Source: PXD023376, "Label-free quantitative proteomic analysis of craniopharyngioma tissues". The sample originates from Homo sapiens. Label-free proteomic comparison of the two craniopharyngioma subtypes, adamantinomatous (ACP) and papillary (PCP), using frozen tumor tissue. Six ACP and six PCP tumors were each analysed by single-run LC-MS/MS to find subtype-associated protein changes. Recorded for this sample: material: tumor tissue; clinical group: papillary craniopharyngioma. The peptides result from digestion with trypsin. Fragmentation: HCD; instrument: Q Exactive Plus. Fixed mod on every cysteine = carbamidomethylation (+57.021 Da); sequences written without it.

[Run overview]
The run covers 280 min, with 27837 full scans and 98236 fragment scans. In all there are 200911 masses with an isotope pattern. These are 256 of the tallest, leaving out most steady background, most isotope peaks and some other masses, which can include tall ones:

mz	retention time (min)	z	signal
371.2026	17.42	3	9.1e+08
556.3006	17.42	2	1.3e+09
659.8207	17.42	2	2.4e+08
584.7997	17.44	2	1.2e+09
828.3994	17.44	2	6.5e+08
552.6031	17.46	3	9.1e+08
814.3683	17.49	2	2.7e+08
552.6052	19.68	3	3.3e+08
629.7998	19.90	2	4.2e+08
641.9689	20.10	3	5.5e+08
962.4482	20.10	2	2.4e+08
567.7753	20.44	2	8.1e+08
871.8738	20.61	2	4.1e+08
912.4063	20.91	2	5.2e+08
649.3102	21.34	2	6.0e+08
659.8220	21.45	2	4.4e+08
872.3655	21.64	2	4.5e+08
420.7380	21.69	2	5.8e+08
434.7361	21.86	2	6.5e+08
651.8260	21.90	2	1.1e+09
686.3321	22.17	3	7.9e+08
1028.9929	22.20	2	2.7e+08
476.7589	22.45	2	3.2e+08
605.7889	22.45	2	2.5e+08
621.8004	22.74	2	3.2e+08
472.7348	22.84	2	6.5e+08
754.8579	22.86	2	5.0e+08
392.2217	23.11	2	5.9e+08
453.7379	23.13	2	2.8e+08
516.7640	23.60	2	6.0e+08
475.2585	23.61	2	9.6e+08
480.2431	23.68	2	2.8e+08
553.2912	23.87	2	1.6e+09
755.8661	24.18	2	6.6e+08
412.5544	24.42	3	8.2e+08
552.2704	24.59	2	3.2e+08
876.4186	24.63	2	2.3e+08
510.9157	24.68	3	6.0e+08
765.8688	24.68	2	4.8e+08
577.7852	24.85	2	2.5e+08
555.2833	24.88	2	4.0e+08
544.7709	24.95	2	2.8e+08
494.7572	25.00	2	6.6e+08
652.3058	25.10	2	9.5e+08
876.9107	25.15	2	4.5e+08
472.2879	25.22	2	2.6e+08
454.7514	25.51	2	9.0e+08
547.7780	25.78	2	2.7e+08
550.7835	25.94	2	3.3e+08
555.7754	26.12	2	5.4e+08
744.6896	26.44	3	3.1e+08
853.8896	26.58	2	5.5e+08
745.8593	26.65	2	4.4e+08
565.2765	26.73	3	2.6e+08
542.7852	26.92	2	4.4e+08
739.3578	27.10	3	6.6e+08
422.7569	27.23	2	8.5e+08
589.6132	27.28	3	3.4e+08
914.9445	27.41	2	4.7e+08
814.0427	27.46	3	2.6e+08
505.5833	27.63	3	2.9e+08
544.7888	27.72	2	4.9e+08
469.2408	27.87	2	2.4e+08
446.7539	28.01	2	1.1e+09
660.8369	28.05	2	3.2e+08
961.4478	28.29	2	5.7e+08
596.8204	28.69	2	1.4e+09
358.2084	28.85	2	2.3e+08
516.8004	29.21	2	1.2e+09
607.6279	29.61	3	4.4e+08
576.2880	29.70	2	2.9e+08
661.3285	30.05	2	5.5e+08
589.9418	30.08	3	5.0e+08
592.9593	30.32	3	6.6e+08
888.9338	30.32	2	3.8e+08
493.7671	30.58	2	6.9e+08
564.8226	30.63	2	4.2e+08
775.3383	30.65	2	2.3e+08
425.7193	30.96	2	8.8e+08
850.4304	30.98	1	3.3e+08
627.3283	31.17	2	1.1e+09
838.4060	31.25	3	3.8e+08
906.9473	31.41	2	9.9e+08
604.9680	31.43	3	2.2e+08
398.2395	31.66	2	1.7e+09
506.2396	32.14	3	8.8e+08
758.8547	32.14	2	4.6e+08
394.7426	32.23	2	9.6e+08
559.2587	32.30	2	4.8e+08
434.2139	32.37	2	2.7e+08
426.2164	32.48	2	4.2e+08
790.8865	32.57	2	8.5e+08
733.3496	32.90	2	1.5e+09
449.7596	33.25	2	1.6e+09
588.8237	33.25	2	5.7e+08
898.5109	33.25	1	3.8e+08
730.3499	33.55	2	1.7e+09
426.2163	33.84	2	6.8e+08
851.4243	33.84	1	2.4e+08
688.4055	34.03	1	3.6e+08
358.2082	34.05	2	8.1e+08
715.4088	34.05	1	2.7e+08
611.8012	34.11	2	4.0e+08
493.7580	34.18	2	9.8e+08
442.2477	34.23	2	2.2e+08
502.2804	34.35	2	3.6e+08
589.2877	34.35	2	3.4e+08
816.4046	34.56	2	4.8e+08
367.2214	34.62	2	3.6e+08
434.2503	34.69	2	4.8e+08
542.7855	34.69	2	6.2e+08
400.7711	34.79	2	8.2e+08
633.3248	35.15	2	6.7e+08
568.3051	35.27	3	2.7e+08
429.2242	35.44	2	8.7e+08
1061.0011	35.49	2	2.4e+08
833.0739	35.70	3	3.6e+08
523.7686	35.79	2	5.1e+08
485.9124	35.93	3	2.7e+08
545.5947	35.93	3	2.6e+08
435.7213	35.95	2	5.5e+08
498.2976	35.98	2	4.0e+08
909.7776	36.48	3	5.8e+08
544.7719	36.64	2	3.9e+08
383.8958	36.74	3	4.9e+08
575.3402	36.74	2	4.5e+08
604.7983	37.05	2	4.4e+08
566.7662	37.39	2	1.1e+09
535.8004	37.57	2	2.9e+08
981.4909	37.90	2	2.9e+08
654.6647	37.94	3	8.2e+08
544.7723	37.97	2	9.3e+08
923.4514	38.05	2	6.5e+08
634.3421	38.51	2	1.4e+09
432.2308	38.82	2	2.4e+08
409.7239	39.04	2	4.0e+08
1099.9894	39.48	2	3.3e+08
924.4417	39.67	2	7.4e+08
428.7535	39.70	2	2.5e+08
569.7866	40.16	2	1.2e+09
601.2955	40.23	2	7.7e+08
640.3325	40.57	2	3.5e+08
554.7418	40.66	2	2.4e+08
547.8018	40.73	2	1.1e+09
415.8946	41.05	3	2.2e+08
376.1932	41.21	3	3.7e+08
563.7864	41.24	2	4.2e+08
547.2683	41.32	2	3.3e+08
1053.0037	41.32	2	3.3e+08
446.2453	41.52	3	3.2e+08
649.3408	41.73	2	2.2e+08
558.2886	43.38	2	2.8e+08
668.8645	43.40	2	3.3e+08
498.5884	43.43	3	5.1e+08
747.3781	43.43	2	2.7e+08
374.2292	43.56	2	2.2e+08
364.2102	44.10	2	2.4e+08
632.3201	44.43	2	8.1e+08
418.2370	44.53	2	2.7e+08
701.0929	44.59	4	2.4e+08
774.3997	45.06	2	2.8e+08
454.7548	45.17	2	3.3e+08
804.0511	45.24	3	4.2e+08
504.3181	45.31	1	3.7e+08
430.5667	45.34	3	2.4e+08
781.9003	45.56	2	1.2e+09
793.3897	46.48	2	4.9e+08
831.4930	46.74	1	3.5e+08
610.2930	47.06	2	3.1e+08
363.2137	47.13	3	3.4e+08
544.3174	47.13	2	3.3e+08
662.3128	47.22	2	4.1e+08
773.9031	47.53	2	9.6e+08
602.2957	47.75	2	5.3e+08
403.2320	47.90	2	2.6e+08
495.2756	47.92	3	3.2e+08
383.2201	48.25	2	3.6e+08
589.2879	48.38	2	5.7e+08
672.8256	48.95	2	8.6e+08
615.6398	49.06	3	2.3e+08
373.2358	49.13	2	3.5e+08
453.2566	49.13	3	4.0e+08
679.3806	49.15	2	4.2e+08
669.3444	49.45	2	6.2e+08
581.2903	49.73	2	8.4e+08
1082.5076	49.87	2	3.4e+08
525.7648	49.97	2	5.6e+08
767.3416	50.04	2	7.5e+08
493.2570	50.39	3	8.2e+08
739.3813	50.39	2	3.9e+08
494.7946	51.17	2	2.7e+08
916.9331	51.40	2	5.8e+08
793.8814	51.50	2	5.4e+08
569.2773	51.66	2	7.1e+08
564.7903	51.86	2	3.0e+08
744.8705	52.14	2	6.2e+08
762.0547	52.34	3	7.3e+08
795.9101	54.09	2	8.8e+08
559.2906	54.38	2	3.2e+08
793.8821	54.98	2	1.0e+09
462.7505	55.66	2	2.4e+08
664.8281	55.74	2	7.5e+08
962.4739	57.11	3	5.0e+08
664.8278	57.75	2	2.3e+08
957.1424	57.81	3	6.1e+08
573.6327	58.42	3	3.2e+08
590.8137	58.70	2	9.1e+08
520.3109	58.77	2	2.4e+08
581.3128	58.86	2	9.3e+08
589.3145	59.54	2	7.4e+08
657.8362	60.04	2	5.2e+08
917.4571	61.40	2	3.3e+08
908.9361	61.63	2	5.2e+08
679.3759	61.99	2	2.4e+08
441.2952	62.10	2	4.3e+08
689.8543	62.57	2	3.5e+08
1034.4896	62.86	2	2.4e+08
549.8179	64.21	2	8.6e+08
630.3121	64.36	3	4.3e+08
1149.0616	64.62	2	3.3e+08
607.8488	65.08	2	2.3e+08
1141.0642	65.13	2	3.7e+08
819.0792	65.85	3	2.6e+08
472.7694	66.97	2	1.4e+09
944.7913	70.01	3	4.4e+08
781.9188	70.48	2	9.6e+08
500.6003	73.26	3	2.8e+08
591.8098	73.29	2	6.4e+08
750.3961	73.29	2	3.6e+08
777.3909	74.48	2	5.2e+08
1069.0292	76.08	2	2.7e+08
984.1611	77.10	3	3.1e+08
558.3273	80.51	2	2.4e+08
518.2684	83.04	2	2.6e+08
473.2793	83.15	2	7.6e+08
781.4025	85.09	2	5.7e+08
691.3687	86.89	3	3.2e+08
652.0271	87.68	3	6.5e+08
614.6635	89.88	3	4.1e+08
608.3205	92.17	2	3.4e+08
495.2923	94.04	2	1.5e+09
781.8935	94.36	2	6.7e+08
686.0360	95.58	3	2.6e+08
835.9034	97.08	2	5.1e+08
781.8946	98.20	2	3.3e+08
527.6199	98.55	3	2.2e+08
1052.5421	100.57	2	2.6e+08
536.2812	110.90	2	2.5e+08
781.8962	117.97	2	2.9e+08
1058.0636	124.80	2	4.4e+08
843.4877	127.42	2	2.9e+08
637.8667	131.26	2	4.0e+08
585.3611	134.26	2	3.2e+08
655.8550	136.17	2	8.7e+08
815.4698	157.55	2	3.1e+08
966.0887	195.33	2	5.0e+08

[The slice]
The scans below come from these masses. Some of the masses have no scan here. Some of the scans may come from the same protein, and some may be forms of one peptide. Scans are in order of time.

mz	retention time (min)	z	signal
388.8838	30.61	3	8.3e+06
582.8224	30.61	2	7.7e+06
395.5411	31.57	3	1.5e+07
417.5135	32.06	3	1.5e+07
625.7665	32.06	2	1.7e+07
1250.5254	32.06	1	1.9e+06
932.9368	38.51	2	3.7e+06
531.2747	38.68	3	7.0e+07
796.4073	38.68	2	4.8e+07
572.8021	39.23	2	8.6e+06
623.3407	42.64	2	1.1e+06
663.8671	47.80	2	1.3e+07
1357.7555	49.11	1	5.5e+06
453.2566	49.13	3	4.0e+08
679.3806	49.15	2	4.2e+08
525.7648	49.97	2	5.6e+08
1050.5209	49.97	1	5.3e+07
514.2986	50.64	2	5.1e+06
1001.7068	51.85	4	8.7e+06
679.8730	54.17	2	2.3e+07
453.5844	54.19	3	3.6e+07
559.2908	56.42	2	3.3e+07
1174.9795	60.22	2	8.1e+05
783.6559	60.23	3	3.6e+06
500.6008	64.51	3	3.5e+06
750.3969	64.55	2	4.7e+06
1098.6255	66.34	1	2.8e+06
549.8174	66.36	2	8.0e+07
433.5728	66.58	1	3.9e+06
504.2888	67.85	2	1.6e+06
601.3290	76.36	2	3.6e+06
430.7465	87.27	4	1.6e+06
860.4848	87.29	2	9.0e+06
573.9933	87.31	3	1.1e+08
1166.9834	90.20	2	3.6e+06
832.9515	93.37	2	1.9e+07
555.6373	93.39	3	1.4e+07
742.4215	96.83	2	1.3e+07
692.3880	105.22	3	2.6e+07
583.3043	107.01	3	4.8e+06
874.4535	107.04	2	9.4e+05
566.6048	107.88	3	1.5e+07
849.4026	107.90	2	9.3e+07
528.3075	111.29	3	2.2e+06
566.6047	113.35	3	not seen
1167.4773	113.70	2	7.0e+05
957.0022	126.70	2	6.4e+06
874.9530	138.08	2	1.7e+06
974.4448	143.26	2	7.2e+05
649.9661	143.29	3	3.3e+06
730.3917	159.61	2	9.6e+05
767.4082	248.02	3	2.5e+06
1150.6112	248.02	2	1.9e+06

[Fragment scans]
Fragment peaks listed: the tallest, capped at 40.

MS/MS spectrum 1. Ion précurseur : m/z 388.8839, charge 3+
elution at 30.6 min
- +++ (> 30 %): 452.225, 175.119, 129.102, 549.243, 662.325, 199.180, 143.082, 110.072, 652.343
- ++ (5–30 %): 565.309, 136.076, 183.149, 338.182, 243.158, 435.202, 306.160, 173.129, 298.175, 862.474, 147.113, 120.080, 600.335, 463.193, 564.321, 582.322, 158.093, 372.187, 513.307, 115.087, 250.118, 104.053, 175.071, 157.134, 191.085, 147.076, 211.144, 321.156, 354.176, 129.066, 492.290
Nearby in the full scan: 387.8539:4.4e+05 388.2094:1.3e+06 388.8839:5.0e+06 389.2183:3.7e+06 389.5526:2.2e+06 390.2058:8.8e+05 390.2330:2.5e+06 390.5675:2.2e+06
Putative IDs:
1) SSKPISINYR: very high
From: Fibronectin (FN1, P02751)
Annotated peaks: 136.08 immonium Y | 143.08 b3-H2O++ | 147.08 a2+ | 158.09 y1-NH3+ | 175.07 b2+ | 175.12 y1+ | 183.15 internal PI-CO | 211.14 internal PI | 298.18 internal PIS | 321.16 y2-NH3+ | 338.18 y2+ | 435.20 y3-NH3+ | 452.23 y3+ | 513.31 b5+ | 565.31 y4+ | 582.32 b6-H2O+ | 600.34 b6+ | 652.34 y5+ | 862.47 y7+

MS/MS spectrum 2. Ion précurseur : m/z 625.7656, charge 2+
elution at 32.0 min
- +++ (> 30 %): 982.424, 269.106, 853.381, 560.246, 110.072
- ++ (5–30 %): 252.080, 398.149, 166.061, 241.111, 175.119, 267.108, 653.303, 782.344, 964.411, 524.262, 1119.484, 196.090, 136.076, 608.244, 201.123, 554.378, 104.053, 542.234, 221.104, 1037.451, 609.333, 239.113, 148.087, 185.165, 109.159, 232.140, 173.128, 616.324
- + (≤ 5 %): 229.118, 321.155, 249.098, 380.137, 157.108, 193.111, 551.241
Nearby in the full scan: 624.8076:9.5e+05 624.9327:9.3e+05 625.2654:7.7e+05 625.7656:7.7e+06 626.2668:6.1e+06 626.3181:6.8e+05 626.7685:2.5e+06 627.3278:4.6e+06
Putative IDs:
1) MHEAEEWYR: very high
From: Glial fibrillary acidic protein (GFAP, P14136)
Annotated peaks: 104.05 immonium M | 110.07 immonium H | 136.08 immonium Y | 157.11 y1-H2O+ | 175.12 y1+ | 239.11 internal HE-CO | 241.11 a2+ | 249.10 internal HE-H2O | 267.11 internal HE | 269.11 b2+ | 321.16 y2-NH3+ | 380.14 b3-H2O+ | 398.15 b3+ | 524.26 y3+ | 551.24 y8-H2O++ | 560.25 y8++ | 653.30 y4+ | 782.34 y5+ | 853.38 y6+ | 964.41 y7-H2O+ | 982.42 y7+ | 1119.48 y8+

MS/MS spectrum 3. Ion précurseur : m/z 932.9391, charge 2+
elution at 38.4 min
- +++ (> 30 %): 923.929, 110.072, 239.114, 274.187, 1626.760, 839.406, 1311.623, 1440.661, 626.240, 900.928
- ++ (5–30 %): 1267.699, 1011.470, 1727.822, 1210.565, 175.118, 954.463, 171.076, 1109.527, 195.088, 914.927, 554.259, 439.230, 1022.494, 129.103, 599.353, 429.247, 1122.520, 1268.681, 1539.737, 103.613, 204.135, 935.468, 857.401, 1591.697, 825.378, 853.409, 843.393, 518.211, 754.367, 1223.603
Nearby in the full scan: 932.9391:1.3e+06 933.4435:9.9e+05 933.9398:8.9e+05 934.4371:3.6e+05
Putative IDs:
1) HTSVQ[Deamidated]TTSSGSGPFTDVR: very high
From: Fibronectin (FN1, P02751)
Annotated peaks: 110.07 immonium H | 175.12 y1+ | 239.11 b2+ | 274.19 y2+ | 554.26 b5+ | 825.38 b8-H2O+ | 843.39 b8+ | 923.93 prec-H2O++ | 935.47 y9+ | 1022.49 y10+ | 1109.53 y11+ | 1210.57 y12+ | 1311.62 y13+ | 1440.66 y14+ | 1539.74 y15+ | 1591.70 b16+ | 1626.76 y16+ | 1727.82 y17+

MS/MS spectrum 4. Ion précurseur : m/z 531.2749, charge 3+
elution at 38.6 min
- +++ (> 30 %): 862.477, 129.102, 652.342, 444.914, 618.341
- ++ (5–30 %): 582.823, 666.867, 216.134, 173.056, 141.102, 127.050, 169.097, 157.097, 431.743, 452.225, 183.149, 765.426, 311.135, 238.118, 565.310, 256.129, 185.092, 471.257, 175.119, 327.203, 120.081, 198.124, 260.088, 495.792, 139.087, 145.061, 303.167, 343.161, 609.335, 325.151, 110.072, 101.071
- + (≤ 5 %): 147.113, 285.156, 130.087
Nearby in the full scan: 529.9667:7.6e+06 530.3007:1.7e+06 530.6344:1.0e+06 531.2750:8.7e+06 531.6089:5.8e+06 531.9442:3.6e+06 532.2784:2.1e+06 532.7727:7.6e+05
Relative to scan 1, this peptide measures about 427.17 Da heavier. Shared peaks include that scan's y1+, y3+, y4+, y5+ and y7+.
Putative IDs:
1) GDSPASSKPISINYR: very high
From: Fibronectin (FN1, P02751)
Annotated peaks: 141.10 internal PA-CO | 145.06 a2+ | 157.10 internal SP-CO | 169.10 internal PA | 173.06 b2+ | 175.12 y1+ | 185.09 internal SP | 198.12 internal SK-H2O | 216.13 internal SK | 238.12 internal SPA-H2O | 256.13 internal SPA | 260.09 b3+ | 285.16 internal SSK-H2O | 303.17 internal SSK | 343.16 internal SPAS | 431.74 y7++ | 444.91 y12+++ | 452.23 y3+ | 471.26 internal PASSK | 495.79 y8++ | 565.31 y4+ | 582.82 y10++ | 609.34 y11-H2O++ | 618.34 y11++ | 652.34 y5+ | 666.87 y12++ | 765.43 y6+ | 862.48 y7+

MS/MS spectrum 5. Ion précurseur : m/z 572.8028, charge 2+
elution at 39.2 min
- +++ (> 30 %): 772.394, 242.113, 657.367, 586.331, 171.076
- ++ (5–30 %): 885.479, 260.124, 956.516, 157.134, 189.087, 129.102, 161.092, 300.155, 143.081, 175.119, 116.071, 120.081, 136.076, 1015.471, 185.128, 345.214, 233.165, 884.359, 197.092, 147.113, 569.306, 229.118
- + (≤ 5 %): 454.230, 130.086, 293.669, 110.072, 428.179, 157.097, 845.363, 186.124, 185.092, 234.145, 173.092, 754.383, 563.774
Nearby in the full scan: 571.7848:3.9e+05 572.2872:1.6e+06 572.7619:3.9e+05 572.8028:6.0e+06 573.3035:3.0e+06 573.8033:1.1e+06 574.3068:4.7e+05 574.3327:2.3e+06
Putative IDs:
1) STAIDAPSNLR: very high
From: Fibronectin (FN1, P02751)
Annotated peaks: 157.10 internal PS-CO | 157.13 internal AI-CO | 161.09 a2+ | 171.08 b2-H2O+ | 173.09 internal TA | 175.12 y1+ | 185.09 internal PS | 185.13 internal AI | 189.09 b2+ | 229.12 internal ID | 242.11 b3-H2O+ | 260.12 b3+ | 293.67 y5++ | 300.16 internal AID | 569.31 y5-NH3+ | 586.33 y5+ | 657.37 y6+ | 754.38 y7-H2O+ | 772.39 y7+ | 885.48 y8+ | 956.52 y9+

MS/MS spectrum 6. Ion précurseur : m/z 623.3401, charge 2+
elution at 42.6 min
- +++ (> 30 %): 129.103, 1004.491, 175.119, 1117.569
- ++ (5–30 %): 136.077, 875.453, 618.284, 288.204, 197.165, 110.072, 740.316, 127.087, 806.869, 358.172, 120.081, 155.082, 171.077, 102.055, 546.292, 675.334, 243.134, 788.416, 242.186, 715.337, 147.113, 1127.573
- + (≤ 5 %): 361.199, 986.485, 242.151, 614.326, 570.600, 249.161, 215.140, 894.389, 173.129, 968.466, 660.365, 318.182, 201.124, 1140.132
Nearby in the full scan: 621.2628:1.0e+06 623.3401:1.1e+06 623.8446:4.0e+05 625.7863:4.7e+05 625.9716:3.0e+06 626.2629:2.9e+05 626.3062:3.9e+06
Putative IDs:
1) KIESLEEEIR: very high
From: Glial fibrillary acidic protein (GFAP, P14136)
Annotated peaks: 102.06 immonium E | 175.12 y1+ | 242.19 b2+ | 288.20 y2+ | 546.29 y4+ | 614.33 prec-H2O++ | 675.33 y5+ | 788.42 y6+ | 875.45 y7+ | 986.49 y8-H2O+ | 1004.49 y8+ | 1117.57 y9+

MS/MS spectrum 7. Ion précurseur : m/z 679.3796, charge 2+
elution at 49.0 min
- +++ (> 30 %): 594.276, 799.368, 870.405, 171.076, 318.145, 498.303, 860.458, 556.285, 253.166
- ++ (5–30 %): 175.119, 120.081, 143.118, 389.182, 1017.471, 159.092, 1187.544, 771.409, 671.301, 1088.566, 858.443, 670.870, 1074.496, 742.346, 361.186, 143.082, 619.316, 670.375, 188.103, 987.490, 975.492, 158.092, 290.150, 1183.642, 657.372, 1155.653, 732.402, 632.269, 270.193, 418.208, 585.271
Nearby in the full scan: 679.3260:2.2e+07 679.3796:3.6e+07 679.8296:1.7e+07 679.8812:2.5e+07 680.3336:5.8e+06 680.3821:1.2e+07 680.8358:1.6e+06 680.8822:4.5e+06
Putative IDs:
1) LRLDQLTANSAR: very high
From: Glial fibrillary acidic protein (GFAP, P14136)
Annotated peaks: 158.09 y1-NH3+ | 175.12 y1+ | 253.17 b2-NH3+ | 270.19 b2+ | 498.30 b4+ | 619.32 y6+ | 670.38 prec-H2O++ | 670.87 prec-NH3++ | 732.40 y7+ | 860.46 y8+ | 975.49 y9+ | 1088.57 y10+ | 1155.65 a11+ | 1183.64 b11+

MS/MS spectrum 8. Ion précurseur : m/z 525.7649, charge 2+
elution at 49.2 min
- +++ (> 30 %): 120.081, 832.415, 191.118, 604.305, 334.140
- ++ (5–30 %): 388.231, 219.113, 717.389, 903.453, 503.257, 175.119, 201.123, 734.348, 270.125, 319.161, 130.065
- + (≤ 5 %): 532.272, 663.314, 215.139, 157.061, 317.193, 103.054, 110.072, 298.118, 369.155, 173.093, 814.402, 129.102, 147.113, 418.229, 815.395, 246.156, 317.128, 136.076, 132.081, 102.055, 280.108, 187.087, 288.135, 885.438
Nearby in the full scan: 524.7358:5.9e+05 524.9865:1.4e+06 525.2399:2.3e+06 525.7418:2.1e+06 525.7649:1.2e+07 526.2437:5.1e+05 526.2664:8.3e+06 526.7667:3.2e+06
Putative IDs:
1) FADLTDAAAR: very high
From: Glial fibrillary acidic protein (GFAP, P14136)
Annotated peaks: 120.08 immonium F | 175.12 y1+ | 191.12 a2+ | 215.14 internal LT | 219.11 b2+ | 246.16 y2+ | 317.19 y3+ | 334.14 b3+ | 388.23 y4+ | 503.26 y5+ | 604.31 y6+ | 717.39 y7+ | 814.40 y8-H2O+ | 815.40 y8-NH3+ | 832.42 y8+ | 885.44 y9-H2O+ | 903.45 y9+

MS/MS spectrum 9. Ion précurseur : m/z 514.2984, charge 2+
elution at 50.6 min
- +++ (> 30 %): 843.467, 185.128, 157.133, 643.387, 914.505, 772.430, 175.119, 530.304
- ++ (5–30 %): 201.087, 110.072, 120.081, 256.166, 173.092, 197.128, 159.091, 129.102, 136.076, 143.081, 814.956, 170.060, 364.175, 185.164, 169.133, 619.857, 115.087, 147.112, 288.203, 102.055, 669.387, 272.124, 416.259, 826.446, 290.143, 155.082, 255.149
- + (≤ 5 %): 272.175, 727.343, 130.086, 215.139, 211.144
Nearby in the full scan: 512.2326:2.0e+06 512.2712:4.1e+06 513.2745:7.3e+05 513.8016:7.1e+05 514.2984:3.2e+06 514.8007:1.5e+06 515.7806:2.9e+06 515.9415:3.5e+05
Putative IDs:
1) LAAELNQLR: very high
From: Glial fibrillary acidic protein (GFAP, P14136)
Annotated peaks: 102.06 immonium E | 115.09 internal AA-CO | 143.08 internal AA | 157.13 a2+ | 173.09 internal AE-CO | 175.12 y1+ | 185.13 b2+ | 201.09 internal AE | 256.17 b3+ | 272.12 internal AAE | 288.20 y2+ | 416.26 y3+ | 530.30 y4+ | 643.39 y5+ | 772.43 y6+ | 826.45 y7-NH3+ | 843.47 y7+ | 914.51 y8+

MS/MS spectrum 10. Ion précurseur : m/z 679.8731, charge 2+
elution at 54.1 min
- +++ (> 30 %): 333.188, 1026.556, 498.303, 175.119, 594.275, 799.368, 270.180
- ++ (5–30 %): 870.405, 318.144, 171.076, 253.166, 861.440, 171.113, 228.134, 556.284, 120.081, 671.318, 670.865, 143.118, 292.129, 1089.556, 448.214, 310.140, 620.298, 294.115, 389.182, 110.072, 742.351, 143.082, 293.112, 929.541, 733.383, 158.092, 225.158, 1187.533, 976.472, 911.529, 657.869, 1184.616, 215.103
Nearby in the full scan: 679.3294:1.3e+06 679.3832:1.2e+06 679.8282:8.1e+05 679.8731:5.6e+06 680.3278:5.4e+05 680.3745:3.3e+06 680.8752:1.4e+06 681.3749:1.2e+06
Against scan 7, this peptide measures about 0.99 Da heavier. The peaks in common include that scan's b4+ and y1+. Moved by the same mass: scan 7's b11+ to 1184.62, y6+ to 620.30, y7+ to 733.38, y8+ to 861.44, y9+ to 976.47.
Putative IDs:
1) LRLDQLTAN[Deamidated]SAR: very high
From: Glial fibrillary acidic protein (GFAP, P14136)
Annotated peaks: 158.09 y1-NH3+ | 175.12 y1+ | 253.17 b2-NH3+ | 333.19 y3+ | 448.21 y4+ | 498.30 b4+ | 620.30 y6+ | 670.87 prec-H2O++ | 733.38 y7+ | 861.44 y8+ | 911.53 b8+ | 976.47 y9+ | 1026.56 b9+ | 1089.56 y10+ | 1184.62 b11+

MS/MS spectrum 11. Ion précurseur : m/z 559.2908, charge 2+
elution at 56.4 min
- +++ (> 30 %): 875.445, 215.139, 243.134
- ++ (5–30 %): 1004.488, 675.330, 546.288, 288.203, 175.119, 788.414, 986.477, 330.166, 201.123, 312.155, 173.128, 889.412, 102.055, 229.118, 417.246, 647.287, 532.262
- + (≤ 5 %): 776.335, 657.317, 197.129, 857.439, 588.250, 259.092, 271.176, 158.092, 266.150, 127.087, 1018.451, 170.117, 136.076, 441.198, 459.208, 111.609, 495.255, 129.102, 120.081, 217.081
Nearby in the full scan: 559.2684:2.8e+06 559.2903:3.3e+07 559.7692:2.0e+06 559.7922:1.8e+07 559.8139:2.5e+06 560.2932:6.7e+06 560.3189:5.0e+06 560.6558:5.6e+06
Relative to scan 6, this peptide measures about 128.10 Da lighter. Recurring here: that scan's y1+, y2+, y4+, y5+, y6+, y7+ and y8+.
Putative IDs:
1) IESLEEEIR: very high
From: Glial fibrillary acidic protein (GFAP, P14136)
Annotated peaks: 102.06 immonium E | 158.09 y1-NH3+ | 173.13 internal SL-CO | 175.12 y1+ | 201.12 internal SL | 215.14 a2+ | 217.08 internal ES | 243.13 b2+ | 259.09 internal EE | 271.18 y2-NH3+ | 288.20 y2+ | 312.16 b3-H2O+ | 330.17 b3+ | 417.25 y3+ | 459.21 internal ESLE | 546.29 y4+ | 657.32 y5-H2O+ | 675.33 y5+ | 788.41 y6+ | 857.44 y7-H2O+ | 875.45 y7+ | 986.48 y8-H2O+ | 1004.49 y8+

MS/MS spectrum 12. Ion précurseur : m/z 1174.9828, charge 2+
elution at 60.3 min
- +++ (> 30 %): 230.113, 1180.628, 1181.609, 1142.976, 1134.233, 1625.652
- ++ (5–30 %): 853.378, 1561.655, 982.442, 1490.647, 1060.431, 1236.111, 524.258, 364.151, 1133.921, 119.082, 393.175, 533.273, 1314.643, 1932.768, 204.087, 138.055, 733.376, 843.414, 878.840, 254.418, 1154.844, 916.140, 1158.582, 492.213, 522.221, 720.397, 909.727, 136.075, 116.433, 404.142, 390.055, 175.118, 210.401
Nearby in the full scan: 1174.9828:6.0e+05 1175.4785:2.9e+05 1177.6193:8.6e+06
Against scan 2, the neutral mass is about 1098.43 Da heavier. Recurring here: that scan's y1+, y3+, y6+ and y7+.
Putative IDs:
1) TQYEAMASSNM[Oxidation]HEAEEWYR: very high
From: Glial fibrillary acidic protein (GFAP, P14136)
Annotated peaks: 136.08 immonium Y | 175.12 y1+ | 230.11 b2+ | 364.15 internal YEA | 393.18 b3+ | 522.22 b4+ | 524.26 y3+ | 853.38 y6+ | 878.84 y14++ | 982.44 y7+ | 1060.43 y17++ | 1142.98 prec-CH4SO++ | 1561.66 y13-CH4SO+ | 1625.65 y13+

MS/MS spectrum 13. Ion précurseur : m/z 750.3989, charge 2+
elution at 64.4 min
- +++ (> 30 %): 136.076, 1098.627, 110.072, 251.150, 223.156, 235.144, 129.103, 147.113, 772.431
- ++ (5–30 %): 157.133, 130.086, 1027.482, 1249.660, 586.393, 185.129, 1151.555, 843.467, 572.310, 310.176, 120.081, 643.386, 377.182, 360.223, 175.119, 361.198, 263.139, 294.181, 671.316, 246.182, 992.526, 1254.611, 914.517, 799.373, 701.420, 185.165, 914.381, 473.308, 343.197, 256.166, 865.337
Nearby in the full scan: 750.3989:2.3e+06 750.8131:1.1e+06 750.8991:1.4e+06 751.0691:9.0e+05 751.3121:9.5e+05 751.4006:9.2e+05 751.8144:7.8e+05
Putative IDs:
1) HLQEYQDLLNVK: very high
From: Glial fibrillary acidic protein (GFAP, P14136)
Annotated peaks: 110.07 immonium H | 129.10 y1-H2O+ | 130.09 y1-NH3+ | 136.08 immonium Y | 147.11 y1+ | 223.16 a2+ | 246.18 y2+ | 251.15 b2+ | 343.20 y3-NH3+ | 360.22 y3+ | 361.20 b3-H2O+ | 473.31 y4+ | 586.39 y5+ | 671.32 b5+ | 701.42 y6+ | 799.37 b6+ | 1027.48 b8+ | 1254.61 b10+

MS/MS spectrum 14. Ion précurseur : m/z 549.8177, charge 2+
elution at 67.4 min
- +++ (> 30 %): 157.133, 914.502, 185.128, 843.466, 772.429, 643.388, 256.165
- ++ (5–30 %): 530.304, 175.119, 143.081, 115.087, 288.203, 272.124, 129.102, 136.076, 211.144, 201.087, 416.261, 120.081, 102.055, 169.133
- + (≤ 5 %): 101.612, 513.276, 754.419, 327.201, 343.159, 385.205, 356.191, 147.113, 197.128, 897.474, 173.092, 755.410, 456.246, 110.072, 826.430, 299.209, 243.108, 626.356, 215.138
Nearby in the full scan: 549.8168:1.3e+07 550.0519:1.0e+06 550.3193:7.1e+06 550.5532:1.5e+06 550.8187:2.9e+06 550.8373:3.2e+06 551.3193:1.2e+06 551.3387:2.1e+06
Compared with scan 9, the neutral mass is about 71.04 Da heavier. The peaks in common include that scan's y1+, y2+, y3+, y4+, y5+, y6+, y7+ and y8+. Moved by the same mass: that scan's b2+ to 256.17 (b3+ here), b3+ to 327.20 (b4+ here).
Putative IDs:
1) ALAAELNQLR: very high
From: Glial fibrillary acidic protein (GFAP, P14136)
Annotated peaks: 102.06 immonium E | 115.09 internal AA-CO | 143.08 internal AA | 157.13 a2+ | 173.09 internal AE-CO | 175.12 y1+ | 185.13 b2+ | 201.09 internal AE | 243.11 internal NQ | 256.17 b3+ | 272.12 internal AAE | 288.20 y2+ | 299.21 a4+ | 327.20 b4+ | 356.19 internal LNQ | 385.21 internal LAAE | 416.26 y3+ | 456.25 b5+ | 513.28 y4-NH3+ | 530.30 y4+ | 626.36 y5-NH3+ | 643.39 y5+ | 754.42 y6-H2O+ | 755.41 y6-NH3+ | 772.43 y6+ | 843.47 y7+ | 897.47 y8-NH3+ | 914.50 y8+

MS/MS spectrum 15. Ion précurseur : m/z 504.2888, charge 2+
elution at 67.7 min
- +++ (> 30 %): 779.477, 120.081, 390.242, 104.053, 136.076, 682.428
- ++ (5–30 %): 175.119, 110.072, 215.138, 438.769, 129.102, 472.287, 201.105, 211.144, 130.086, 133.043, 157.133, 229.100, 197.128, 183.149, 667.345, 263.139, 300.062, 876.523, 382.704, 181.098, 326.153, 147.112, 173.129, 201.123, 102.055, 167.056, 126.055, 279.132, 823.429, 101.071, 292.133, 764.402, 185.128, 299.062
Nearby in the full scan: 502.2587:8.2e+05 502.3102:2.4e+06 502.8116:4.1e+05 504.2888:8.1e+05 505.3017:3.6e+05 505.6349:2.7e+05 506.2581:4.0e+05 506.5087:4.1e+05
Putative IDs:
1) MPPPLPTRV: high
From: Glial fibrillary acidic protein (GFAP, P14136)
Annotated peaks: 104.05 immonium M | 183.15 internal PL-CO | 201.11 a2+ | 211.14 internal PL | 229.10 b2+ | 326.15 b3+ | 390.24 y7++ | 438.77 y8++ | 472.29 y4+ | 682.43 y6+ | 779.48 y7+ | 876.52 y8+

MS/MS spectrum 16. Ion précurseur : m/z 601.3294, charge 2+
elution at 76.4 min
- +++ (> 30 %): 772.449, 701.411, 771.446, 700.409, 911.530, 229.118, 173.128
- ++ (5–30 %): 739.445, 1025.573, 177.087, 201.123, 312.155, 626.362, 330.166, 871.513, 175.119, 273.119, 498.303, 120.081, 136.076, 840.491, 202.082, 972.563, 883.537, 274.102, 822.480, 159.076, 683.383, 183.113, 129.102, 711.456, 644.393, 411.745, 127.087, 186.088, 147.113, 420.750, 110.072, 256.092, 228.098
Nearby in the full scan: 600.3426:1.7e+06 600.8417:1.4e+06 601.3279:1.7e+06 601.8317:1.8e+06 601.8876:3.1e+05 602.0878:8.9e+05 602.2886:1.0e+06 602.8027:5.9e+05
Putative IDs:
1) LRLDQLTANSA: very high
From: Glial fibrillary acidic protein (GFAP, P14136)
Annotated peaks: 159.08 y2-H2O+ | 177.09 y2+ | 273.12 y3-H2O+ | 274.10 y3-NH3+ | 411.75 b7-H2O++ | 420.75 b7++ | 498.30 b4+ | 626.36 b5+ | 739.45 b6+ | 822.48 b7-H2O+ | 840.49 b7+ | 883.54 a8+ | 911.53 b8+ | 1025.57 b9+

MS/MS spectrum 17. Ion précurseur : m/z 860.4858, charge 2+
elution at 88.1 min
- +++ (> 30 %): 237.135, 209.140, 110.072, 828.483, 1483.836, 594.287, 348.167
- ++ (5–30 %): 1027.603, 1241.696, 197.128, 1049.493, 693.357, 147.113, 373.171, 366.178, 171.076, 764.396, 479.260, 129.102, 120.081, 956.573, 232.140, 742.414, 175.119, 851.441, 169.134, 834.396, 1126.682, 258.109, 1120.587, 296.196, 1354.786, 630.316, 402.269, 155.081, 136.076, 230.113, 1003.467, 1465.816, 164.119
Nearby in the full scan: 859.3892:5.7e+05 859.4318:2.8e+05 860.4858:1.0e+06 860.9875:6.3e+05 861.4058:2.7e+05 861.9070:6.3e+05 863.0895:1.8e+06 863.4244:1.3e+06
Putative IDs:
1) HVELDVAKPDLTAALK: very high
From: Glial fibrillary acidic protein (GFAP, P14136)
Annotated peaks: 110.07 immonium H | 129.10 y1-H2O+ | 147.11 y1+ | 209.14 a2+ | 237.14 b2+ | 348.17 b3-H2O+ | 366.18 b3+ | 402.27 y4+ | 479.26 b4+ | 594.29 b5+ | 693.36 b6+ | 742.41 y14++ | 764.40 b7+ | 828.48 y8+ | 956.57 y9+ | 1027.60 y10+ | 1126.68 y11+ | 1241.70 y12+ | 1354.79 y13+ | 1465.82 y14-H2O+ | 1483.84 y14+

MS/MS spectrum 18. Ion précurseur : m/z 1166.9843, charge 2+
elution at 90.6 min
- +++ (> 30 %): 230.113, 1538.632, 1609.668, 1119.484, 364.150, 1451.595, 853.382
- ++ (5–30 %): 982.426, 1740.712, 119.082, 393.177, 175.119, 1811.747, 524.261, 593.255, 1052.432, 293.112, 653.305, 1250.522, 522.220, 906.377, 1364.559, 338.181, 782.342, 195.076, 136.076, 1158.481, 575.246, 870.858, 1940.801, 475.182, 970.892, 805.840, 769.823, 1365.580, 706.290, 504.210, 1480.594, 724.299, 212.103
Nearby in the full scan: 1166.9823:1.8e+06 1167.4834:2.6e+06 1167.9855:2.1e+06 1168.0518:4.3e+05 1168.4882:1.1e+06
Compared with scan 12, the neutral mass is about 16.00 Da lighter. The peaks in common include scan 12's b2+, b3+, b4+, y1+, y3+, y6+ and y7+. Shifted by that mass, divided by the ion's charge: scan 12's y13+ to 1609.67, y14++ to 870.86, y17++ to 1052.43.
Putative IDs:
1) TQYEAMASSNMHEAEEWYR: very high
From: Glial fibrillary acidic protein (GFAP, P14136)
Annotated peaks: 136.08 immonium Y | 175.12 y1+ | 212.10 b2-H2O+ | 230.11 b2+ | 293.11 internal YE | 338.18 y2+ | 364.15 internal YEA | 393.18 b3+ | 504.21 b4-H2O+ | 522.22 b4+ | 524.26 y3+ | 575.25 b5-H2O+ | 593.26 b5+ | 653.31 y4+ | 706.29 b6-H2O+ | 724.30 b6+ | 769.82 y12++ | 782.34 y5+ | 853.38 y6+ | 870.86 y14++ | 906.38 y15++ | 970.89 y16++ | 982.43 y7+ | 1052.43 y17++ | 1119.48 y8+ | 1158.48 prec-NH3++ | 1250.52 y9+ | 1364.56 y10+ | 1451.60 y11+ | 1480.59 b13+ | 1538.63 y12+ | 1609.67 y13+ | 1740.71 y14+ | 1811.75 y15+ | 1940.80 y16+

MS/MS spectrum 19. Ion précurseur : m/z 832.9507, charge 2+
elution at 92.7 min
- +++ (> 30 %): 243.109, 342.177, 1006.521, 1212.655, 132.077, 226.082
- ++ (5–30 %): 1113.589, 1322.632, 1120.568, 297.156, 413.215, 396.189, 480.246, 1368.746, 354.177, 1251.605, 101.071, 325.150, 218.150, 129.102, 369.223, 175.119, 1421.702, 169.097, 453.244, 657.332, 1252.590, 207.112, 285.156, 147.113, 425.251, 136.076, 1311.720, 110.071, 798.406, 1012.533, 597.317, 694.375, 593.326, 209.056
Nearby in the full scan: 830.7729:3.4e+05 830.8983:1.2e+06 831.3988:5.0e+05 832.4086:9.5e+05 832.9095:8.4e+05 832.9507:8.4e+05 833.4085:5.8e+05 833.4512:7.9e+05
Putative IDs:
1) PAQGVVTTLENVSPPR: very high
From: Fibronectin (FN1, P02751)
Annotated peaks: 101.07 immonium Q | 169.10 b2+ | 175.12 y1+ | 285.16 internal QGV | 297.16 b3+ | 354.18 b4+ | 369.22 y3+ | 425.25 a5+ | 453.24 b5+ | 798.41 y7+ | 1012.53 y9+ | 1113.59 y10+ | 1212.66 y11+ | 1311.72 y12+ | 1368.75 y13+

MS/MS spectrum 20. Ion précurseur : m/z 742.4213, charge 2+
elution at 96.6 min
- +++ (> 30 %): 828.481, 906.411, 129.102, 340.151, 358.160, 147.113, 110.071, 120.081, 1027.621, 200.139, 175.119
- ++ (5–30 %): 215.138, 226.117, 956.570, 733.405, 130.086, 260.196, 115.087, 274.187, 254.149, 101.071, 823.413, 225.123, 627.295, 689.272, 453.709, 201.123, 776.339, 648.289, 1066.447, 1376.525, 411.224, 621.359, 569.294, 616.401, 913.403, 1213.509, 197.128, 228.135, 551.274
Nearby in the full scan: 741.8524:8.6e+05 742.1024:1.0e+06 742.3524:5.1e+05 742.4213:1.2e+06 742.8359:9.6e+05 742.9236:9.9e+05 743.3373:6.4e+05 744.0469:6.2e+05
Against scan 17, this peptide measures about 236.13 Da lighter. Shared peaks include scan 17's y1+, y8+, y9+ and y10+. Shifted by that mass: scan 17's b5+ to 358.16 (b3+ here).
Putative IDs:
1) ELDVAKPDLTAALK: very high
From: Glial fibrillary acidic protein (GFAP, P14136)
Annotated peaks: 129.10 y1-H2O+ | 130.09 y1-NH3+ | 147.11 y1+ | 200.14 internal AK | 215.14 a2+ | 225.12 b2-H2O+ | 260.20 y2+ | 340.15 b3-H2O+ | 358.16 b3+ | 569.29 internal PDLTAA | 616.40 y6+ | 621.36 y12++ | 828.48 y8+ | 956.57 y9+ | 1027.62 y10+

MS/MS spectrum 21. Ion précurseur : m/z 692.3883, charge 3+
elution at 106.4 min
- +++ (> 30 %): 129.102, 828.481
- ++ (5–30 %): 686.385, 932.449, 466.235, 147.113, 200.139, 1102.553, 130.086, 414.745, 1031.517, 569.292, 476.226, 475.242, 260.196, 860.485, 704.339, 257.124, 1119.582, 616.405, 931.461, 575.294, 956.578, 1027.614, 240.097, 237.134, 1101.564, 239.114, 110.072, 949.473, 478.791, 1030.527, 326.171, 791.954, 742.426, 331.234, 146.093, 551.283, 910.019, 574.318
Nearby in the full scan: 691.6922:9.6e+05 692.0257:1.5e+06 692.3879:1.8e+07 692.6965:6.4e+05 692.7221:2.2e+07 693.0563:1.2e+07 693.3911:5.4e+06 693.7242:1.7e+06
Compared with scan 17, this peptide measures about 355.19 Da heavier. Shared peaks include that scan's y1+, y8+, y9+, y10+ and y14++. Moved by the same mass: that scan's b5+ to 949.47 (b8+ here), b7+ to 1119.58 (b10+ here).
Putative IDs:
1) QQVHVELDVAKPDLTAALK: very high
From: Glial fibrillary acidic protein (GFAP, P14136)
Annotated peaks: 110.07 immonium H | 129.10 y1-H2O+ | 130.09 y1-NH3+ | 147.11 y1+ | 200.14 internal AK | 237.13 internal VH | 239.11 b2-H2O+ | 240.10 b2-NH3+ | 257.12 b2+ | 260.20 y2+ | 326.17 internal PDL | 331.23 y3+ | 414.75 y8++ | 466.24 b8-H2O++ | 475.24 b8++ | 476.23 b4-NH3+ | 478.79 y9++ | 551.28 b10-H2O++ | 569.29 internal PDLTAA | 575.29 b5-NH3+ | 616.41 y6+ | 686.39 prec-H2O+++ | 704.34 b6-NH3+ | 742.43 y14++ | 791.95 y15++ | 828.48 y8+ | 860.49 y16++ | 910.02 y17++ | 931.46 b8-H2O+ | 932.45 b8-NH3+ | 949.47 b8+ | 956.58 y9+ | 1027.61 y10+ | 1030.53 b9-H2O+ | 1031.52 b9-NH3+ | 1101.56 b10-H2O+ | 1102.55 b10-NH3+ | 1119.58 b10+

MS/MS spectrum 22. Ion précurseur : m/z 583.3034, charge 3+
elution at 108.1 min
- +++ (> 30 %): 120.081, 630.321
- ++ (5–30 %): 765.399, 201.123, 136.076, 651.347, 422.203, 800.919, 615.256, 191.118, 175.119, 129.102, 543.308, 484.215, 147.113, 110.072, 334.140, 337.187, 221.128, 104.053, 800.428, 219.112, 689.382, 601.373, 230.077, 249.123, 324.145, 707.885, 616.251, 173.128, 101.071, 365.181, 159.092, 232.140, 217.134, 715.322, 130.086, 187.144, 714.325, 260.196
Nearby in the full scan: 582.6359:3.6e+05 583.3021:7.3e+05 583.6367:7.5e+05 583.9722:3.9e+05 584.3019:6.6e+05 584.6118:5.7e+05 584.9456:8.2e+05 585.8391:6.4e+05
Relative to scan 8, this peptide measures about 697.37 Da heavier. The peaks in common include that scan's b2+, b3+ and y1+.
Putative IDs:
1) FADLTDAAARN[Deamidated]AELLR: high
From: Glial fibrillary acidic protein (GFAP, P14136)
Annotated peaks: 120.08 immonium F | 175.12 y1+ | 191.12 a2+ | 219.11 b2+ | 334.14 b3+ | 543.31 y10++ | 601.37 y5+ | 651.35 y12++ | 707.89 y13++ | 765.40 y14++ | 800.92 y15++

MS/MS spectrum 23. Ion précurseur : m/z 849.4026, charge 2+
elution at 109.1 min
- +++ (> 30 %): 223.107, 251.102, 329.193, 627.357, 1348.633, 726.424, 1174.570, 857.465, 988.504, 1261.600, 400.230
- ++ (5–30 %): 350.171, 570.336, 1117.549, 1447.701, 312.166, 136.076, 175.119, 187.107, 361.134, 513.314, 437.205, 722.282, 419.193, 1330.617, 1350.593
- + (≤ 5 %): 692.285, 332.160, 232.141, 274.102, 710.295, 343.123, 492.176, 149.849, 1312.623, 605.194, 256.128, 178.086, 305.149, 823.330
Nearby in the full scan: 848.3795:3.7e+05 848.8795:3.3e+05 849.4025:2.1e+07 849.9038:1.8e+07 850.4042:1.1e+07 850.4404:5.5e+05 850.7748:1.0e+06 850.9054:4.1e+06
Putative IDs:
1) SYVSSGEMMVGGLAPGR: very high
From: Glial fibrillary acidic protein (GFAP, P14136)
Annotated peaks: 136.08 immonium Y | 175.12 y1+ | 187.11 internal VS | 223.11 a2+ | 232.14 y2+ | 251.10 b2+ | 274.10 internal SGE | 312.17 y3-NH3+ | 329.19 y3+ | 332.16 b3-H2O+ | 350.17 b3+ | 361.13 internal SSGE | 400.23 y4+ | 419.19 b4-H2O+ | 437.21 b4+ | 513.31 y5+ | 570.34 y6+ | 627.36 y7+ | 692.29 b7-H2O+ | 710.30 b7+ | 726.42 y8+ | 823.33 b8-H2O+ | 857.47 y9+ | 988.50 y10+ | 1117.55 y11+ | 1174.57 y12+ | 1261.60 y13+ | 1330.62 y14-H2O+ | 1348.63 y14+ | 1447.70 y15+

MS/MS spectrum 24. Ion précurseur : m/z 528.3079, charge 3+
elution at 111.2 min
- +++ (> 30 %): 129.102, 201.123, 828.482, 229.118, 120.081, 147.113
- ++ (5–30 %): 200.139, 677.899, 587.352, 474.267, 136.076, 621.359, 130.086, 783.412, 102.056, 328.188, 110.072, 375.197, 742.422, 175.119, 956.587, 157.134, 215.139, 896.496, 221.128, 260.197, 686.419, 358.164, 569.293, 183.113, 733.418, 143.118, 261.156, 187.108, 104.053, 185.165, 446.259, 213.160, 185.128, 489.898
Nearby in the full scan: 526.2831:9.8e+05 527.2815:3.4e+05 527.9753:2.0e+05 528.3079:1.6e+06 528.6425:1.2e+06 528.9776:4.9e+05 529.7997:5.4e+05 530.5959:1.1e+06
Against scan 20, the neutral mass is about 99.07 Da heavier. Shared peaks include that scan's y1+, y2+, y8+ and y12++.
Putative IDs:
1) VELDVAKPDLTAALK: very high
From: Glial fibrillary acidic protein (GFAP, P14136)
Annotated peaks: 102.06 immonium E | 129.10 y1-H2O+ | 130.09 y1-NH3+ | 147.11 y1+ | 157.13 internal AL-CO | 185.13 internal AL | 200.14 internal AK | 201.12 a2+ | 215.14 internal LT | 229.12 b2+ | 260.20 y2+ | 328.19 internal LDV | 569.29 internal PDLTAA | 621.36 y12++ | 677.90 y13++ | 733.42 y14-H2O++ | 742.42 y14++ | 828.48 y8+

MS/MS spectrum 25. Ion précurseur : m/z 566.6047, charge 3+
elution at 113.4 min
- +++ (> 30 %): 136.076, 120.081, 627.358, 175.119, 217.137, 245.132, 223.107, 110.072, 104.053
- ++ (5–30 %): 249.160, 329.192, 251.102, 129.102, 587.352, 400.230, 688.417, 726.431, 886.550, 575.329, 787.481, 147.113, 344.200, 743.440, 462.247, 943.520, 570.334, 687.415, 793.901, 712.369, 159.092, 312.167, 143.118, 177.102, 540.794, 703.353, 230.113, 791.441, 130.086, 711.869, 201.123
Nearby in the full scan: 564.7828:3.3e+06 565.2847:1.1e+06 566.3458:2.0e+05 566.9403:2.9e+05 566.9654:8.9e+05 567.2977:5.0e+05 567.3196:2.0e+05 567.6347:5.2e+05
The same neutral mass as scan 23, in a different charge state, but 4 min later. Shared peaks include scan 23's b2+, y1+, y3+, y4+, y6+, y7+ and y8+.
Putative IDs:
1) SYVSSGEMMVGGLAPGR: high
From: Glial fibrillary acidic protein (GFAP, P14136)
Annotated peaks: 104.05 immonium M | 136.08 immonium Y | 175.12 y1+ | 223.11 a2+ | 251.10 b2+ | 312.17 y3-NH3+ | 329.19 y3+ | 400.23 y4+ | 570.33 y6+ | 627.36 y7+ | 726.43 y8+

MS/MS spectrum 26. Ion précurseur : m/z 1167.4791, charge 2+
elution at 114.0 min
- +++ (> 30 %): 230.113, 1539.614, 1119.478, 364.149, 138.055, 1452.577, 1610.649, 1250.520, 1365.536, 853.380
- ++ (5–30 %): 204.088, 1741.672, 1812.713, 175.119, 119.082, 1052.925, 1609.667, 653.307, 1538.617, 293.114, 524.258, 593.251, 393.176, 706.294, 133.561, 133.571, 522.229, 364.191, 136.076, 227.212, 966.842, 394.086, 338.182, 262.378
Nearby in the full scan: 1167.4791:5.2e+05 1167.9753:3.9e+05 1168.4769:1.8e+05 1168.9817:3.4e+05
Relative to scan 18, this peptide measures about 0.99 Da heavier. Recurring here: that scan's b5+, y1+, y2+, y3+, y4+, y6+, y8+ and y9+. Shifted by that mass: scan 18's y10+ to 1365.54, y11+ to 1452.58, y12+ to 1539.61, y13+ to 1610.65, y14+ to 1741.67.
Putative IDs:
1) TQYEAMASSN[Deamidated]MHEAEEWYR: very high
From: Glial fibrillary acidic protein (GFAP, P14136)
Annotated peaks: 136.08 immonium Y | 175.12 y1+ | 230.11 b2+ | 293.11 internal YE | 338.18 y2+ | 364.15 internal YEA | 393.18 b3+ | 522.23 b4+ | 524.26 y3+ | 593.25 b5+ | 653.31 y4+ | 706.29 b6-H2O+ | 853.38 y6+ | 1052.93 y17++ | 1119.48 y8+ | 1250.52 y9+ | 1365.54 y10+ | 1452.58 y11+ | 1539.61 y12+ | 1610.65 y13+ | 1741.67 y14+ | 1812.71 y15+

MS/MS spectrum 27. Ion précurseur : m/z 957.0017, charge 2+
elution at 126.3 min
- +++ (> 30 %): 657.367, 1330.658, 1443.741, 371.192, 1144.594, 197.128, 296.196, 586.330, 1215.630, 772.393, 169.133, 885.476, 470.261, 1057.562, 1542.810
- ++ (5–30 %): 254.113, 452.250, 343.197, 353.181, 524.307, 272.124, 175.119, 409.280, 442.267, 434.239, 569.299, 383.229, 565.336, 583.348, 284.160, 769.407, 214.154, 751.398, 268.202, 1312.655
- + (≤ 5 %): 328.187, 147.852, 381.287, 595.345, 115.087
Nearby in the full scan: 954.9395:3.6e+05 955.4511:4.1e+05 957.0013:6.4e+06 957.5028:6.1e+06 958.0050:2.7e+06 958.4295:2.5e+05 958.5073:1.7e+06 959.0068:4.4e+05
Compared with scan 5, this peptide measures about 768.40 Da heavier. The peaks in common include that scan's y1+, y5+, y6+, y7+ and y8+.
Putative IDs:
1) SSPVVIDASTAIDAPSNLR: very high
From: Fibronectin (FN1, P02751)
Annotated peaks: 169.13 internal PV-CO | 175.12 y1+ | 197.13 internal PV | 254.11 b3-H2O+ | 272.12 b3+ | 284.16 internal SPV | 296.20 internal PVV | 328.19 internal VID | 343.20 a4+ | 353.18 b4-H2O+ | 371.19 b4+ | 383.23 internal SPVV | 409.28 internal PVVI | 442.27 a5+ | 452.25 b5-H2O+ | 470.26 b5+ | 524.31 internal PVVID | 565.34 b6-H2O+ | 569.30 y5-NH3+ | 583.35 b6+ | 586.33 y5+ | 595.35 internal PVVIDA | 657.37 y6+ | 751.40 b8-H2O+ | 769.41 b8+ | 772.39 y7+ | 885.48 y8+ | 1057.56 y10+ | 1144.59 y11+ | 1215.63 y12+ | 1312.66 y13-H2O+ | 1330.66 y13+ | 1443.74 y14+ | 1542.81 y15+

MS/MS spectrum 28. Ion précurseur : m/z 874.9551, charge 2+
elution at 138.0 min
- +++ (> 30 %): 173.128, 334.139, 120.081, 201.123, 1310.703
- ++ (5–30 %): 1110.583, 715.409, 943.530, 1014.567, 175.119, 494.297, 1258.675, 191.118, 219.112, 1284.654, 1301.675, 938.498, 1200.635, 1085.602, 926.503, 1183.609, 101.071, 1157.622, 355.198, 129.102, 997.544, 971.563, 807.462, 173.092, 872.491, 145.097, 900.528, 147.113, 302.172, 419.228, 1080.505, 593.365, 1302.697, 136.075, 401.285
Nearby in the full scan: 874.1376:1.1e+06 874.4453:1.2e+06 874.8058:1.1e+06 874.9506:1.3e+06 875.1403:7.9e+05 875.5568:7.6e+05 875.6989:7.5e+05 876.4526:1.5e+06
Putative IDs:
1) FADLTDAAARN[Deamidated]AELLR at M+1: low
From: Glial fibrillary acidic protein (GFAP, P14136), if the peptide is right
Annotated peaks: 120.08 immonium F | 175.12 y1+ | 191.12 a2+ | 219.11 b2+ | 334.14 b3+ | 401.29 y3+ | 872.49 y7+ | 926.50 y8-NH3+ | 943.53 y8+ | 997.54 y9-NH3+ | 1014.57 y9+ | 1085.60 y10+ | 1183.61 y11-NH3+ | 1200.64 y11+ | 1284.65 y12-NH3+ | 1301.68 y12+

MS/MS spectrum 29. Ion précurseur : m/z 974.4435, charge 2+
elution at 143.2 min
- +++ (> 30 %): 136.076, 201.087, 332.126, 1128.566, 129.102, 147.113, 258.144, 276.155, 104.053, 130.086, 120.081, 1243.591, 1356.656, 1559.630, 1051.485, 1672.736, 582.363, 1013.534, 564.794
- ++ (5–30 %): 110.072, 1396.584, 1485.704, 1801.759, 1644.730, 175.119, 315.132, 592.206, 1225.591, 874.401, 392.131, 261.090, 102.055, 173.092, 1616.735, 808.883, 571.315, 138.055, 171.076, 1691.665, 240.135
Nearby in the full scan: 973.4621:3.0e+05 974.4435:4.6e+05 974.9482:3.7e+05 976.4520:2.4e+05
Putative IDs:
1) AEMMELN[Deamidated]DRFASYIEK: very high
From: Glial fibrillary acidic protein (GFAP, P14136)
Annotated peaks: 102.06 immonium E | 104.05 immonium M | 120.08 immonium F | 129.10 y1-H2O+ | 130.09 y1-NH3+ | 136.08 immonium Y | 147.11 y1+ | 173.09 a2+ | 201.09 b2+ | 258.14 y2-H2O+ | 261.09 internal EM | 276.16 y2+ | 332.13 b3+ | 392.13 internal EMM | 564.79 y9++ | 592.21 b5+ | 808.88 y13++ | 874.40 y14++ | 1013.53 y8+ | 1128.57 y9+ | 1225.59 y10-H2O+ | 1243.59 y10+ | 1356.66 y11+ | 1396.58 b12+ | 1485.70 y12+ | 1559.63 b13+ | 1616.74 y13+ | 1644.73 a14+ | 1672.74 b14+ | 1801.76 b15+

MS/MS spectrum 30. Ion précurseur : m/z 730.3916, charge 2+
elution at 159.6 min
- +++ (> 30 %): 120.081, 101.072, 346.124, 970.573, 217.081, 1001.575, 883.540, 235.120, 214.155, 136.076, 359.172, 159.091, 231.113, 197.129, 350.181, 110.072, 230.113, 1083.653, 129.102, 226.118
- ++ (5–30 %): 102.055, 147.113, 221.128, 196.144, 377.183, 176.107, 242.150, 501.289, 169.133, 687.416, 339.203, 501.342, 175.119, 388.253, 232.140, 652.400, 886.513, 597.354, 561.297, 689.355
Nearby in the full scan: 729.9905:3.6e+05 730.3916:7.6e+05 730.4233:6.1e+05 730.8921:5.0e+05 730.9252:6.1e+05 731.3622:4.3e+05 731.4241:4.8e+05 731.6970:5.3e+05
Putative IDs:
1) TDELPQLVTLPHP: moderate
From: Fibronectin (FN1, P02751), if the peptide is right
Annotated peaks: 101.07 immonium Q | 102.06 immonium E | 110.07 immonium H | 217.08 b2+ | 235.12 y2-H2O+ | 339.20 internal LPQ | 346.12 b3+ | 350.18 y3+ | 501.29 y9++ | 652.40 internal PQLVTL | 886.51 y8-H2O+ | 1001.58 y9+

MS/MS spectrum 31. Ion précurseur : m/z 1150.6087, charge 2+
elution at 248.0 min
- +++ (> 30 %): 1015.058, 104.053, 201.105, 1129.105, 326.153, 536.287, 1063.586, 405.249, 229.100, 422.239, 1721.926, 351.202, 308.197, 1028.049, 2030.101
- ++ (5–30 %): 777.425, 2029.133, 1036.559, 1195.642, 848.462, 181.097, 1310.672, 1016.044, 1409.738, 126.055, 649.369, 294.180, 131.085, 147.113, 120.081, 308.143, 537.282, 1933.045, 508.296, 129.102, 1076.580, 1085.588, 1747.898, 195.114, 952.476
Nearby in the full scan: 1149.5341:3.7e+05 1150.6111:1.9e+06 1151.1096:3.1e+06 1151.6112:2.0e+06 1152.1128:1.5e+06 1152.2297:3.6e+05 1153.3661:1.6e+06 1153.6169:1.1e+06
Relative to scan 15, this peptide measures about 1292.64 Da heavier. The peaks in common include scan 15's b2+ and b3+. Shifted by that mass, divided by the ion's charge: that scan's y7++ to 1036.56 (y20++ here).
Putative IDs:
1) MPPPLPTR[Deamidated]VDFSLAGALNAGFK: high
From: Glial fibrillary acidic protein (GFAP, P14136)
Annotated peaks: 104.05 immonium M | 120.08 immonium F | 129.10 y1-H2O+ | 147.11 y1+ | 195.11 internal PP | 201.11 a2+ | 229.10 b2+ | 294.18 y2+ | 308.14 b3-H2O+ | 308.20 internal PPL | 326.15 b3+ | 351.20 y3+ | 405.25 internal PPPL | 422.24 y4+ | 508.30 a5+ | 536.29 b5+ | 649.37 y6+ | 777.43 y8+ | 848.46 y9+ | 1028.05 y20-NH3++ | 1036.56 y20++ | 1076.58 y21-NH3++ | 1195.64 y12+ | 1310.67 y13+ | 1409.74 y14+ | 1747.90 b17-NH3+

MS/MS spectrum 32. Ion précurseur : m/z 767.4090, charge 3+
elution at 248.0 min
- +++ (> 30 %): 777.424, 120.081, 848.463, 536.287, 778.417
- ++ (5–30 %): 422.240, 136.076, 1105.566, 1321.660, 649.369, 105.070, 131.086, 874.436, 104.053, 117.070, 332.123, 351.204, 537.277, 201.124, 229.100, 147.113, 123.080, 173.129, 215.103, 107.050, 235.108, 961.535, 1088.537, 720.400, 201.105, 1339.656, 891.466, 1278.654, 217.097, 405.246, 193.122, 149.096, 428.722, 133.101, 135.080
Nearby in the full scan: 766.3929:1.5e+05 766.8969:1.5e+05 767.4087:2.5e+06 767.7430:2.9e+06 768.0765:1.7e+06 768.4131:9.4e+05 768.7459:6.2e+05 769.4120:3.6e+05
The same neutral mass as scan 31, in a different charge state and at about the same time. Recurring here: that scan's b2+, b5+, y1+, y3+, y4+, y6+, y8+ and y9+.
Putative IDs:
1) MPPPLPTR[Deamidated]VDFSLAGALNAGFK: high
From: Glial fibrillary acidic protein (GFAP, P14136)
Annotated peaks: 104.05 immonium M | 120.08 immonium F | 147.11 y1+ | 173.13 internal SL-CO | 201.11 a2+ | 201.12 internal SL | 215.10 internal VD | 217.10 internal FS-H2O | 229.10 b2+ | 235.11 internal FS | 351.20 y3+ | 405.25 internal PPPL | 422.24 y4+ | 536.29 b5+ | 649.37 y6+ | 720.40 y7+ | 777.42 y8+ | 848.46 y9+ | 874.44 b8-NH3+ | 891.47 b8+ | 961.54 y10+ | 1088.54 b10-NH3+ | 1105.57 b10+ | 1321.66 b12-H2O+ | 1339.66 b12+

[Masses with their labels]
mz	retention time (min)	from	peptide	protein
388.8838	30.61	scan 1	SSKPISINYR	FN1
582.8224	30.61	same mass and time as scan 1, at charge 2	SSKPISINYR	FN1
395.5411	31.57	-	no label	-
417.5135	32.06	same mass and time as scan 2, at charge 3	MHEAEEWYR	GFAP
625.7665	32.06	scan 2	MHEAEEWYR	GFAP
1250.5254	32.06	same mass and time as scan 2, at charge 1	MHEAEEWYR	GFAP
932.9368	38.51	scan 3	HTSVQ[Deamidated]TTSSGSGPFTDVR	FN1
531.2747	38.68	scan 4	GDSPASSKPISINYR	FN1
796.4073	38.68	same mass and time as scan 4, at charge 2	GDSPASSKPISINYR	FN1
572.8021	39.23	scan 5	STAIDAPSNLR	FN1
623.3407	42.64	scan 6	KIESLEEEIR	GFAP
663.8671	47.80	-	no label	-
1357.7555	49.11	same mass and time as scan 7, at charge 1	LRLDQLTANSAR	GFAP
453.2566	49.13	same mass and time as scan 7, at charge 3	LRLDQLTANSAR	GFAP
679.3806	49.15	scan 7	LRLDQLTANSAR	GFAP
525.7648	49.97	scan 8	FADLTDAAAR	GFAP
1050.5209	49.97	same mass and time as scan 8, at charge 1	FADLTDAAAR	GFAP
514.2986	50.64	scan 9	LAAELNQLR	GFAP
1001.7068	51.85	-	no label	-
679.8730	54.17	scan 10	LRLDQLTAN[Deamidated]SAR	GFAP
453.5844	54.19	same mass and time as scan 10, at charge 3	LRLDQLTAN[Deamidated]SAR	GFAP
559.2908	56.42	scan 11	IESLEEEIR	GFAP
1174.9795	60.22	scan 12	TQYEAMASSNM[Oxidation]HEAEEWYR	GFAP
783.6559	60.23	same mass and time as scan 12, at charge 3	TQYEAMASSNM[Oxidation]HEAEEWYR	GFAP
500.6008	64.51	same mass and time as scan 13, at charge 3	HLQEYQDLLNVK	GFAP
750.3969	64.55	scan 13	HLQEYQDLLNVK	GFAP
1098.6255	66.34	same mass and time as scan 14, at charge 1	ALAAELNQLR	GFAP
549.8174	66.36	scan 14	ALAAELNQLR	GFAP
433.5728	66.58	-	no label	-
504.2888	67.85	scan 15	MPPPLPTRV	GFAP
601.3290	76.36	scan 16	LRLDQLTANSA	GFAP
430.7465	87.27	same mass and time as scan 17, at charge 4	HVELDVAKPDLTAALK	GFAP
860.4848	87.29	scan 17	HVELDVAKPDLTAALK	GFAP
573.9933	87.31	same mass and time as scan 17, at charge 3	HVELDVAKPDLTAALK	GFAP
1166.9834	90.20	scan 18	TQYEAMASSNMHEAEEWYR	GFAP
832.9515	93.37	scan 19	PAQGVVTTLENVSPPR	FN1
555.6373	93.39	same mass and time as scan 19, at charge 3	PAQGVVTTLENVSPPR	FN1
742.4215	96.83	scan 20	ELDVAKPDLTAALK	GFAP
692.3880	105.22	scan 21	QQVHVELDVAKPDLTAALK	GFAP
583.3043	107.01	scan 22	FADLTDAAARN[Deamidated]AELLR	GFAP
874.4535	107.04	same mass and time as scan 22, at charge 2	FADLTDAAARN[Deamidated]AELLR	GFAP
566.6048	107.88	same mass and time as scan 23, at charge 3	SYVSSGEMMVGGLAPGR	GFAP
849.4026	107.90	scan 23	SYVSSGEMMVGGLAPGR	GFAP
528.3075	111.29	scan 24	VELDVAKPDLTAALK	GFAP
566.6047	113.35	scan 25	SYVSSGEMMVGGLAPGR	GFAP
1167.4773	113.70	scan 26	TQYEAMASSN[Deamidated]MHEAEEWYR	GFAP
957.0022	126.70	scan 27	SSPVVIDASTAIDAPSNLR	FN1
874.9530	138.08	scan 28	FADLTDAAARN[Deamidated]AELLR at M+1 (uncertain)	GFAP, if the peptide is right
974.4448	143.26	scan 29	AEMMELN[Deamidated]DRFASYIEK	GFAP
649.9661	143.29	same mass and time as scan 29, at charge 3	AEMMELN[Deamidated]DRFASYIEK	GFAP
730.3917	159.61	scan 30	TDELPQLVTLPHP (uncertain)	FN1, if the peptide is right
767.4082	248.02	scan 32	MPPPLPTR[Deamidated]VDFSLAGALNAGFK	GFAP
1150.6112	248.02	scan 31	MPPPLPTR[Deamidated]VDFSLAGALNAGFK	GFAP

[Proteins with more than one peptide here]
- Scans 1, 3, 4, 5, 19 and 27: 6 peptides of Fibronectin (FN1, P02751). These scans cover residues 273-290, 1616-1630, 1894-1909 and 1983-2001 of its 2477 residues. Scan 30 may belong here too.
- Scans 2, 6, 7, 8, 9, 10, 11, 12, 13, 14, 15, 16, 17, 18, 20, 21, 22, 23, 24, 25, 26, 29, 31 and 32: 19 peptides of Glial fibrillary acidic protein (GFAP, P14136). These scans cover residues 13-29, 42-63, 71-86, 96-105, 125-136, 189-198, 218-236, 240-258, 261-276 and 345-356 of its 432 residues. Scan 28 may belong here too.